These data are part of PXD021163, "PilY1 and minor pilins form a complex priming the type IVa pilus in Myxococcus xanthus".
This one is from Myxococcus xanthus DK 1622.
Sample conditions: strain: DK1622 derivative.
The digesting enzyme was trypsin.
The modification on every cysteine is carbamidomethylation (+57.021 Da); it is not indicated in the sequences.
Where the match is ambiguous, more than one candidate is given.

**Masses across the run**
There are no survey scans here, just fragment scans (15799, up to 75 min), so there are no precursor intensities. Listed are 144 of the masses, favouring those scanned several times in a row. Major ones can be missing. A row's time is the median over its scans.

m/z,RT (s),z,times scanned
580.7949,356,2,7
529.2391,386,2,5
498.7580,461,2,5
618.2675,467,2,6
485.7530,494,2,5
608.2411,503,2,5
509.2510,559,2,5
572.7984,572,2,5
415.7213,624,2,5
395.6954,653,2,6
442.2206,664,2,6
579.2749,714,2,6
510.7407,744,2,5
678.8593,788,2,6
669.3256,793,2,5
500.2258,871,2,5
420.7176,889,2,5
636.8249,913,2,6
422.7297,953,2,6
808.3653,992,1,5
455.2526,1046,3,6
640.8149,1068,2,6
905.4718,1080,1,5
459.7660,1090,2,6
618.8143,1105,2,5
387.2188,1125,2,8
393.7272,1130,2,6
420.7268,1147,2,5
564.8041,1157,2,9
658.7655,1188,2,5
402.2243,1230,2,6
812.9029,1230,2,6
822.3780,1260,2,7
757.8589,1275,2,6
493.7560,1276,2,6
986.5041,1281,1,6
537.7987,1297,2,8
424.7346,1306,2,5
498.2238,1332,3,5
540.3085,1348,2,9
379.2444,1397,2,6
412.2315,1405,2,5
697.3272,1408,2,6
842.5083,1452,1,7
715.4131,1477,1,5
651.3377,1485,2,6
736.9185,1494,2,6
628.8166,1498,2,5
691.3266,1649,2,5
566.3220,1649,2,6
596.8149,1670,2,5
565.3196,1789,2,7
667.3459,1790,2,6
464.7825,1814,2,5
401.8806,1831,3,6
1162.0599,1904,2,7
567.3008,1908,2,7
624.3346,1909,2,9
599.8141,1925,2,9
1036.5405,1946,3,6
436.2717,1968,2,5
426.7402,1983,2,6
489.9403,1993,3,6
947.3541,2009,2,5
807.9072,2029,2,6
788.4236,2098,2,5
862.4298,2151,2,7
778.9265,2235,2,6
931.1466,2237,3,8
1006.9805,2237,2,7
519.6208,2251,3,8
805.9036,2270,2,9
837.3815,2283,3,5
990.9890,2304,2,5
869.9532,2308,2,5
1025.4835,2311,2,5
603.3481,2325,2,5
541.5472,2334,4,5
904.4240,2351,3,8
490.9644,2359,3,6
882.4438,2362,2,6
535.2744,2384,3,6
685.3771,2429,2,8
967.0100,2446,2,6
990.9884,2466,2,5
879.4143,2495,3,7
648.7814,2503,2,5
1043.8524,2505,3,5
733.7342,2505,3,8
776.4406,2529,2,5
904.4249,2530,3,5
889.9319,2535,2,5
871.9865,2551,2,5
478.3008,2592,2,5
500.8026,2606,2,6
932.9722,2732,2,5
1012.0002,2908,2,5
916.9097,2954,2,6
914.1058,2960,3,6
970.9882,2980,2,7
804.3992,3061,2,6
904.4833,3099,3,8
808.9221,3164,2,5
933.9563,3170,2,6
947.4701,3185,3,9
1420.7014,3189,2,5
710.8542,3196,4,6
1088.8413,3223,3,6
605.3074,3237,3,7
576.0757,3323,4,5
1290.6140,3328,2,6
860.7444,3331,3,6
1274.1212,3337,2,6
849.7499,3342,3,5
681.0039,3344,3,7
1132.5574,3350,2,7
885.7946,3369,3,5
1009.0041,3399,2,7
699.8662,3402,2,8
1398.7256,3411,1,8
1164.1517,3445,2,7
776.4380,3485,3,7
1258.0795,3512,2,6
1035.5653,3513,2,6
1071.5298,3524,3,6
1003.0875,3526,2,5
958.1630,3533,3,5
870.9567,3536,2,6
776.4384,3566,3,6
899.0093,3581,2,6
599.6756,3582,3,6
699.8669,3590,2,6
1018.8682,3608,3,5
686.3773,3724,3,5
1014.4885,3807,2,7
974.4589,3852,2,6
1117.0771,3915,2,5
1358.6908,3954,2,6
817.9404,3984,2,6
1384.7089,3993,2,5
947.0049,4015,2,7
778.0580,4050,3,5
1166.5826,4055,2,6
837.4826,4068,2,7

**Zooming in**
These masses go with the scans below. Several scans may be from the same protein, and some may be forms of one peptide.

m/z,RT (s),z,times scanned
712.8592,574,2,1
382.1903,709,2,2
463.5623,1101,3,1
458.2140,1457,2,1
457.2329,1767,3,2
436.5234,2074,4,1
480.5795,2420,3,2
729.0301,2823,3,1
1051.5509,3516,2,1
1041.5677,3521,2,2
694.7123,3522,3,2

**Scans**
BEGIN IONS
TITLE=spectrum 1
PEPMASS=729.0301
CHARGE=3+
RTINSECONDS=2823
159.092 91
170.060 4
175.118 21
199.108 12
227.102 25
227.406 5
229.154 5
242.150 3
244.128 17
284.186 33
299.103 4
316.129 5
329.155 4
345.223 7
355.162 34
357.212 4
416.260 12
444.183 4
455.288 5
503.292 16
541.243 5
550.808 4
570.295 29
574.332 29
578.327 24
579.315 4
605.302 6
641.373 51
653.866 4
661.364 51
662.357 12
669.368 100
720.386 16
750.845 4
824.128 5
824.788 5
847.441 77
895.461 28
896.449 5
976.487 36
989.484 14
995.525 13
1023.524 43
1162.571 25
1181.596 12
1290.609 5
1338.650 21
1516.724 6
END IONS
Assigned peaks: 175.118: y1, 345.223: y3, 416.260: y4, 503.292: y5, 574.332: y6, 661.364: y7, 847.441: y8, 976.487: y9, 1162.571: y10, 1290.609: y11, 1516.724: y13, 329.155: b3, 570.295: b6, 669.368: b7, 895.461: b9, 1023.524: b10, 605.302: b11 2+, 1338.650: b12, 641.373: a7, 995.525: a10, 199.108: int. PE-CO, 227.102: int. PE, 242.150: int. IAG, 316.129: int. WE, 355.162: int. PEQ, 541.243: int. PEQW, 159.092: immonium W
Peptide: RGDIAGVPEQWEWSASAGLR (prob. 0.99)
From: Lipoprotein (MXAN_5587, Q1D0U7)

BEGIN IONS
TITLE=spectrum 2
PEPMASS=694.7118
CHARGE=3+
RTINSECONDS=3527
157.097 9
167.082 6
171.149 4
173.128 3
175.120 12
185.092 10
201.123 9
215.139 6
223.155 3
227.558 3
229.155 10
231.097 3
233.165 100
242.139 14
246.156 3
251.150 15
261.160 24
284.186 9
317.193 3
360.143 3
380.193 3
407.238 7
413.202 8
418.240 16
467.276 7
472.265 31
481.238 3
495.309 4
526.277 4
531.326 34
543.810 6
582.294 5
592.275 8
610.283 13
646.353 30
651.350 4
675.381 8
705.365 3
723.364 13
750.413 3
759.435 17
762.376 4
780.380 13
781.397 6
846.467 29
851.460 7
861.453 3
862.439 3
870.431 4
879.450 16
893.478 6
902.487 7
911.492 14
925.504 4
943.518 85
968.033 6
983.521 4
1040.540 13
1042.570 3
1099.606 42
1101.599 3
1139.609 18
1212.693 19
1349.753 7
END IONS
Assigned peaks: 175.120: y1, 246.156: y2, 317.193: y3, 418.240: y4, 531.326: y5, 646.353: y6, 759.435: y7, 846.467: y8, 943.518: y9, 472.265: y9 2+, 1099.606: y11, 1212.693: y12, 1349.753: y13, 675.381: y13 2+, 911.492: y17 2+, 968.033: y18 2+, 261.160: b2, 870.431: b7, 983.521: b8, 1040.540: b9, 1139.609: b10, 925.504: y9-H2O, 902.487: y17-H2O 2+, 233.165: a2, 157.097: int. GV, 167.082: int. PS-H2O, 173.128: int. SL-CO, 185.092: int. PS, 201.123: int. SL, 215.139: int. LT, 223.155: int. LH-CO, 231.097: int. ET, 251.150: int. LH, 360.143: int. ETE, 380.193: int. ELH, 407.238: int. HLGV, 413.202: int. PSLD, 481.238: int. TELH
Peptide: FLETELHLGVPSLDLTAAR (prob. 0.99)
From: Lipoprotein (MXAN_5587, Q1D0U7)

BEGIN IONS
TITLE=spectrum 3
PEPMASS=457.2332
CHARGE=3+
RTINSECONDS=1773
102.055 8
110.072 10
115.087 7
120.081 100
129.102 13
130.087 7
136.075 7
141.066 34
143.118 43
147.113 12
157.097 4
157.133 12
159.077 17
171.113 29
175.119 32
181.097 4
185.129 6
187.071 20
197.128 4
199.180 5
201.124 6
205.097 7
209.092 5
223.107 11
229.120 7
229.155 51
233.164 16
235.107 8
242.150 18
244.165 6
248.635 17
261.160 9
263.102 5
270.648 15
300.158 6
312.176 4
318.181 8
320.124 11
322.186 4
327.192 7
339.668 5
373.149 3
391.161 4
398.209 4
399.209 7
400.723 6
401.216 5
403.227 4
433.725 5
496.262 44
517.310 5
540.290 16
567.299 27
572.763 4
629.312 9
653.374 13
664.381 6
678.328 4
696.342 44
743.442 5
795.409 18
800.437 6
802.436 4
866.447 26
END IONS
Assigned peaks: 175.119: y1, 312.176: y2, 399.209: y3, 496.262: y4, 248.635: y4 2+, 567.299: y5, 696.342: y6, 795.409: y7, 398.209: y7 2+, 866.447: y8, 433.725: y8 2+, 187.071: b2, 391.161: b4, 678.328: y6-H2O, 339.668: y6-H2O 2+, 373.149: b4-H2O, 159.077: a2, 143.118: int. GI-CO, 157.133: int. IA-CO, 171.113: int. GI, 185.129: int. IA, 201.124: int. VE-CO, 205.097: int. FG, 229.120: int. VE, 235.107: int. DF-CO, 242.150: int. GIA, 263.102: int. DF, 300.158: int. AVE, 318.181: int. FGI, 320.124: int. DFG, 102.055: immonium E, 110.072: immonium H, 120.081: immonium F
Peptide: ADFGIAVEAPSHR (prob. 0.99)
From: Lipoprotein (MXAN_5587, Q1D0U7)

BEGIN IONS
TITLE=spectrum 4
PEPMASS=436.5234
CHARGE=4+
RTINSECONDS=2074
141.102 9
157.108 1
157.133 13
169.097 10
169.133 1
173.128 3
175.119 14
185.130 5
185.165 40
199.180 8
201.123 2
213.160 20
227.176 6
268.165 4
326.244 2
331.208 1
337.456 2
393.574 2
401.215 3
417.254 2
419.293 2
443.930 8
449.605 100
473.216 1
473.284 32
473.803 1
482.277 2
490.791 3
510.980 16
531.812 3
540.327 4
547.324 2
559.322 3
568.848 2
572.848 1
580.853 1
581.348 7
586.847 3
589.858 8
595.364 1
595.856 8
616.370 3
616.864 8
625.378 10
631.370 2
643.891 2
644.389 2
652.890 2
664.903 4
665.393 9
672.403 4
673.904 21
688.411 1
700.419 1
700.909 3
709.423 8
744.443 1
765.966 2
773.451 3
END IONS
Assigned peaks: 175.119: y1, 401.215: y3, 490.791: y8 2+, 540.327: y9 2+, 589.858: y10 2+, 393.574: y10 3+, 625.378: y11 2+, 417.254: y11 3+, 673.904: y12 2+, 449.605: y12 3+, 709.423: y13 2+, 473.284: y13 3+, 765.966: y14 2+, 510.980: y14 3+, 213.160: b2, 326.244: b3, 157.108: y1-H2O, 482.277: y8-NH3 2+, 531.812: y9-NH3 2+, 580.853: y10-H2O 2+, 581.348: y10-NH3 2+, 616.370: y11-H2O 2+, 616.864: y11-NH3 2+, 664.903: y12-H2O 2+, 665.393: y12-NH3 2+, 700.419: y13-H2O 2+, 700.909: y13-NH3 2+, 185.165: a2, 141.102: int. AP-CO, 157.133: int. LA-CO, 169.097: int. AP, 185.130: int. LA, 199.180: int. LL-CO, 227.176: int. LL, 268.165: int. PAV
Peptide: VLLAPAVVGRPLRPER (prob. 0.99)
From: Lipoprotein (MXAN_5587, Q1D0U7)

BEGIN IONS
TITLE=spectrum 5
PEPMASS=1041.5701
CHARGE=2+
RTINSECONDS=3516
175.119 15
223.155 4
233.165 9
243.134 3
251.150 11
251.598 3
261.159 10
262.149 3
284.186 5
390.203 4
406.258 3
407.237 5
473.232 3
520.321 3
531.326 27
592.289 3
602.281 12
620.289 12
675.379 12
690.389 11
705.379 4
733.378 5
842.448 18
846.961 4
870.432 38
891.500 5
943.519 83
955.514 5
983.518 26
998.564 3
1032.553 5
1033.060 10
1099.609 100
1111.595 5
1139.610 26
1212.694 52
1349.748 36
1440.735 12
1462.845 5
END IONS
The same neutral mass as scan 2, in a different charge state and at about the same time. Shared peaks include scan 2's b10, y1, y5, y9, y11, y12, y13 and y13 2+.
Assigned peaks: 175.119: y1, 531.326: y5, 943.519: y9, 1099.609: y11, 1212.694: y12, 1349.748: y13, 675.379: y13 2+, 1462.845: y14, 846.961: y16 2+, 261.159: b2, 390.203: b3, 620.289: b5, 733.378: b6, 870.432: b7, 983.518: b8, 1139.610: b10, 473.232: b4-H2O, 602.281: b5-H2O, 233.165: a2, 705.379: a6, 1032.553: parent-H2O 2+, 1033.060: parent-NH3 2+, 223.155: int. LH-CO, 243.134: int. LE, 251.150: int. LH, 407.237: int. HLGV
Peptide: FLETELHLGVPSLDLTAAR (prob. 0.90)
From: Lipoprotein (MXAN_5587, Q1D0U7)

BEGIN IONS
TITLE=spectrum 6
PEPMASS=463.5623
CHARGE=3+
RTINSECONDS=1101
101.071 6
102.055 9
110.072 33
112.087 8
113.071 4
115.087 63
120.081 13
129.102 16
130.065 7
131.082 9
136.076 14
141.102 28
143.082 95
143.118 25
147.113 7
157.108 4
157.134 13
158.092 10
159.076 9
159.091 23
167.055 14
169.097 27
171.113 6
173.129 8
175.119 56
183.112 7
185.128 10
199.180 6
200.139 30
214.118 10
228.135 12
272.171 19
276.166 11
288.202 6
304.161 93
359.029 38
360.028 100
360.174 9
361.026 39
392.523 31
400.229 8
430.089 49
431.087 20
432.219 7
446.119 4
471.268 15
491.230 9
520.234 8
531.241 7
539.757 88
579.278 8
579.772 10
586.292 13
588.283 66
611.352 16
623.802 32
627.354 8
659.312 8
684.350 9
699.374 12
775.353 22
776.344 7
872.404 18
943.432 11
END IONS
Assigned peaks: 175.119: y1, 304.161: y2, 491.230: y7 2+, 539.757: y8 2+, 588.283: y9 2+, 392.523: y9 3+, 623.802: y10 2+, 143.082: b2, 214.118: b3, 157.108: y1-H2O, 158.092: y1-NH3, 531.241: y8-NH3 2+, 579.278: y9-H2O 2+, 579.772: y9-NH3 2+, 115.087: a2, 141.102: int. AP-CO, 169.097: int. AP, 775.353: int. PGWYRD, 102.055: immonium E, 112.087: immonium R-NH3, 136.076: immonium Y, 159.091: immonium W
Peptide: AAAPPGWYRDER (prob. 0.99)
From: Lipoprotein (MXAN_5587, Q1D0U7)

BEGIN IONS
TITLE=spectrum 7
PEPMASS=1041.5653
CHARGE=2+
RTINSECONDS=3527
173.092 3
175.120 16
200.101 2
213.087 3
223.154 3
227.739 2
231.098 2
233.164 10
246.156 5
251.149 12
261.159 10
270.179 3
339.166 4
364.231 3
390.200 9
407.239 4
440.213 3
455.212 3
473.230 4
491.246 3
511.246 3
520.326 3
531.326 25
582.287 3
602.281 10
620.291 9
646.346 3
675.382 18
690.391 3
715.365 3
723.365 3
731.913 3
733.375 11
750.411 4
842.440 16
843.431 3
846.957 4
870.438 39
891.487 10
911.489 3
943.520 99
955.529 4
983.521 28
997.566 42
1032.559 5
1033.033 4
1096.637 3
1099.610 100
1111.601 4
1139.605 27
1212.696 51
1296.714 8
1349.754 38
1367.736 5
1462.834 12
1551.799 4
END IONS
The same neutral mass as scan 2, in a different charge state and at about the same time. The peaks in common include scan 2's y5, y6, y9, y11, y12, y13, y13 2+ and y17 2+.
Assigned peaks: 175.120: y1, 246.156: y2, 531.326: y5, 646.346: y6, 943.520: y9, 1099.610: y11, 1212.696: y12, 1349.754: y13, 675.382: y13 2+, 1462.834: y14, 731.913: y14 2+, 846.957: y16 2+, 911.489: y17 2+, 261.159: b2, 390.200: b3, 491.246: b4, 620.291: b5, 733.375: b6, 870.438: b7, 983.521: b8, 1139.605: b10, 1551.799: b14, 602.281: b5-H2O, 715.365: b6-H2O, 233.164: a2, 842.440: a7, 955.529: a8, 1032.559: parent-H2O 2+, 1033.033: parent-NH3 2+, 173.092: int. TA, 213.087: int. ET-H2O, 223.154: int. LH-CO, 231.098: int. ET, 251.149: int. LH, 270.179: int. LGV, 364.231: int. LHL, 407.239: int. HLGV
Peptide: FLETELHLGVPSLDLTAAR (prob. 0.99)
From: Lipoprotein (MXAN_5587, Q1D0U7)

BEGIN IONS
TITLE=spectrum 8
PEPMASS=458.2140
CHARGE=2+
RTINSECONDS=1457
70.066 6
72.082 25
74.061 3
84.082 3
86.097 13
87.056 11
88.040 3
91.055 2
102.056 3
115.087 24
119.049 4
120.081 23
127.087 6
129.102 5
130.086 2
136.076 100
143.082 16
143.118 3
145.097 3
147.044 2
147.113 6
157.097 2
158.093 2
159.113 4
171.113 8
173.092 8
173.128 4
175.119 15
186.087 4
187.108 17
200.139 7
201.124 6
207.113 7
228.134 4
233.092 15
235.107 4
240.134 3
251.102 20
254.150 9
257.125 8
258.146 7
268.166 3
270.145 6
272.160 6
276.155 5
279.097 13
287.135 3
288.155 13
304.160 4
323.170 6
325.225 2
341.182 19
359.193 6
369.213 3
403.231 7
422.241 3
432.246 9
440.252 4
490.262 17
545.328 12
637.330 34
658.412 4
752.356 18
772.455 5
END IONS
Assigned peaks: 175.119: y1, 304.160: y2, 403.231: y3, 490.262: y4, 637.330: y5, 752.356: y6, 279.097: b2, 158.093: y1-NH3, 287.135: y2-NH3, 251.102: a2, 159.113: int. SV-CO, 187.108: int. SV, 207.113: int. FS-CO, 235.107: int. FS, 72.082: immonium V, 88.040: immonium D, 102.056: immonium E, 120.081: immonium F, 136.076: immonium Y
Peptide: YDFSVER (prob. 0.99)
From: Lipoprotein (MXAN_5587, Q1D0U7)

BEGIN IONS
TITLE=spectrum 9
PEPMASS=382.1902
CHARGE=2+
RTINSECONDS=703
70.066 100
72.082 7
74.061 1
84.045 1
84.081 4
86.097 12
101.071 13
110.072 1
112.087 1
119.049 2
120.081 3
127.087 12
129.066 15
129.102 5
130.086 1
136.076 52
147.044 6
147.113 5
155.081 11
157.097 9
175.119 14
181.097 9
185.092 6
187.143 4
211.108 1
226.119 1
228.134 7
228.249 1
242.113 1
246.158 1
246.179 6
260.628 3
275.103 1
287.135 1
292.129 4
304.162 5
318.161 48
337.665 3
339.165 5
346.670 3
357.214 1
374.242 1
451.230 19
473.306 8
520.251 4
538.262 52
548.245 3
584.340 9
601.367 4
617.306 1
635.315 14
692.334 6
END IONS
Assigned peaks: 175.119: y1, 304.162: y2, 451.230: y3, 538.262: y4, 635.315: y5, 318.161: y5 2+, 692.334: y6, 346.670: y6 2+, 129.066: b2, 226.119: b3, 287.135: y2-NH3, 520.251: y4-H2O, 260.628: y4-H2O 2+, 617.306: y5-H2O, 337.665: y6-H2O 2+, 101.071: a2, 127.087: int. GP-CO, 155.081: int. GP, 157.097: int. PS-CO, 185.092: int. PS, 242.113: int. GPS, 70.066: immonium P, 84.045: immonium E-H2O, 112.087: immonium R-NH3, 120.081: immonium F
Peptide: AGPSFER (prob. 0.99)
From: Lipoprotein (MXAN_5587, Q1D0U7)

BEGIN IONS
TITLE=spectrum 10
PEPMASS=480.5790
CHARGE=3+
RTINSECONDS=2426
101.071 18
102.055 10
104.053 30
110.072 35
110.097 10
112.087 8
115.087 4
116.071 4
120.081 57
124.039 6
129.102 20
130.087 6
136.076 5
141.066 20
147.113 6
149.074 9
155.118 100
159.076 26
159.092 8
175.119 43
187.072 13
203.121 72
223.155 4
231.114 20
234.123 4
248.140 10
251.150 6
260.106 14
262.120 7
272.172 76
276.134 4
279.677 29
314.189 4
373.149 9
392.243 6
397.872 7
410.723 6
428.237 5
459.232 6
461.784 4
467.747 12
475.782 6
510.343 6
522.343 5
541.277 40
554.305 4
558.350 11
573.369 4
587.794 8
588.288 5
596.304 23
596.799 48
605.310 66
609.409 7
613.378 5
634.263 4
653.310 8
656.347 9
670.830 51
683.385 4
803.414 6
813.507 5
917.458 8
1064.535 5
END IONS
Assigned peaks: 175.119: y1, 558.350: y4, 279.677: y4 2+, 410.723: y6 2+, 467.747: y7 2+, 541.277: y8 2+, 605.310: y9 2+, 670.830: y10 2+, 231.114: b2, 428.237: y3-NH3, 656.347: y5-NH3, 803.414: y6-NH3, 917.458: y7-NH3, 459.232: y7-NH3 2+, 1064.535: y8-NH3, 596.304: y9-H2O 2+, 596.799: y9-NH3 2+, 203.121: a2, 234.123: int. FN-CO, 248.140: int. QF-CO, 260.106: int. MQ, 262.120: int. FN, 276.134: int. QF, 101.071: immonium Q, 104.053: immonium M, 112.087: immonium R-NH3, 120.081: immonium F
Peptide: VMQFNFDLNRR (prob. 0.99)
From: Lipoprotein (MXAN_5587, Q1D0U7)

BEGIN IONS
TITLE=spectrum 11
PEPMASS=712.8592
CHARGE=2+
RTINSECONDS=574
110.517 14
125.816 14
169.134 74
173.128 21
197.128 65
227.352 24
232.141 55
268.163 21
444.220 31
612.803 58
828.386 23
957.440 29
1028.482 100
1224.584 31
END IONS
Assigned peaks: 232.141: y2, 444.220: y4, 957.440: y8, 1028.482: y9, 612.803: y11 2+, 173.128: a2, 169.134: int. PV-CO, 197.128: int. PV
Peptide: VTPVAEQQQPDGR (prob. 0.99)
From: Phosphoglucomutase/phosphomannomutase (MXAN_5717, Q1D0G8)

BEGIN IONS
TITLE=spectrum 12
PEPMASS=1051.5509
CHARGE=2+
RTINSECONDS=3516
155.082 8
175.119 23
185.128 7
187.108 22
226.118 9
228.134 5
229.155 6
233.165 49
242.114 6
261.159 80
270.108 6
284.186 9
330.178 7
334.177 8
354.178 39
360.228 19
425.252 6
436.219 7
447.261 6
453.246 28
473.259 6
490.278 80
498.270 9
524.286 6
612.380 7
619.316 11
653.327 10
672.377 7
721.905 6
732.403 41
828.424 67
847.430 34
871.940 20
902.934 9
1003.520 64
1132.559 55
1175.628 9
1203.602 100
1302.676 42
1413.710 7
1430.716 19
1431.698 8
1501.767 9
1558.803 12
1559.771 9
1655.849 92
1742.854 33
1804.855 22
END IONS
Assigned peaks: 175.119: y1, 490.278: y4, 619.316: y5, 732.403: y6, 847.430: y7, 1003.520: y9, 1132.559: y10, 1203.602: y11, 1302.676: y12, 1430.716: y13, 1501.767: y14, 1558.803: y15, 1655.849: y16, 828.424: y16 2+, 1742.854: y17, 871.940: y17 2+, 261.159: b2, 360.228: b3, 447.261: b4, 672.377: b7, 1413.710: y13-NH3, 233.165: a2, 155.082: int. PG, 187.108: int. VS, 226.118: int. PGA, 228.134: int. QV, 242.114: int. SPG, 334.177: int. FVS, 354.178: int. PGAQ, 453.246: int. PGAQV, 524.286: int. PGAQVA
Peptide: LFVSPGAQVAEGVDLEPFAR (prob. 0.99)
From: Triacylglycerol lipase (MXAN_0869, Q1DDZ3)

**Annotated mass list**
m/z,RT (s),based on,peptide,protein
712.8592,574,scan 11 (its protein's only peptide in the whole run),VTPVAEQQQPDGR,Phosphoglucomutase/phosphomannomutase (Q1D0G8) (rests on one peptide)
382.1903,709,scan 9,AGPSFER,Lipoprotein (Q1D0U7)
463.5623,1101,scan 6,AAAPPGWYRDER,Lipoprotein (Q1D0U7)
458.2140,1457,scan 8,YDFSVER,Lipoprotein (Q1D0U7)
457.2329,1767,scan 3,ADFGIAVEAPSHR,Lipoprotein (Q1D0U7)
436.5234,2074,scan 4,VLLAPAVVGRPLRPER,Lipoprotein (Q1D0U7)
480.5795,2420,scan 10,VMQFNFDLNRR,Lipoprotein (Q1D0U7)
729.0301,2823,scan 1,RGDIAGVPEQWEWSASAGLR,Lipoprotein (Q1D0U7)
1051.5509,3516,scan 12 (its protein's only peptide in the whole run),LFVSPGAQVAEGVDLEPFAR,Triacylglycerol lipase (Q1DDZ3) (rests on one peptide)
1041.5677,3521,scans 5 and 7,FLETELHLGVPSLDLTAAR,Lipoprotein (Q1D0U7)
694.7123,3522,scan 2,FLETELHLGVPSLDLTAAR,Lipoprotein (Q1D0U7)

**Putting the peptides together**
- Scans 1, 2, 3, 4, 5, 6, 7, 8, 9 and 10: 8 peptides of Lipoprotein (MXAN_5587, Q1D0U7). These scans cover residues 114-125, 128-138, 160-172, 181-206, 276-282, 320-335 and 365-384 of its 403 residues.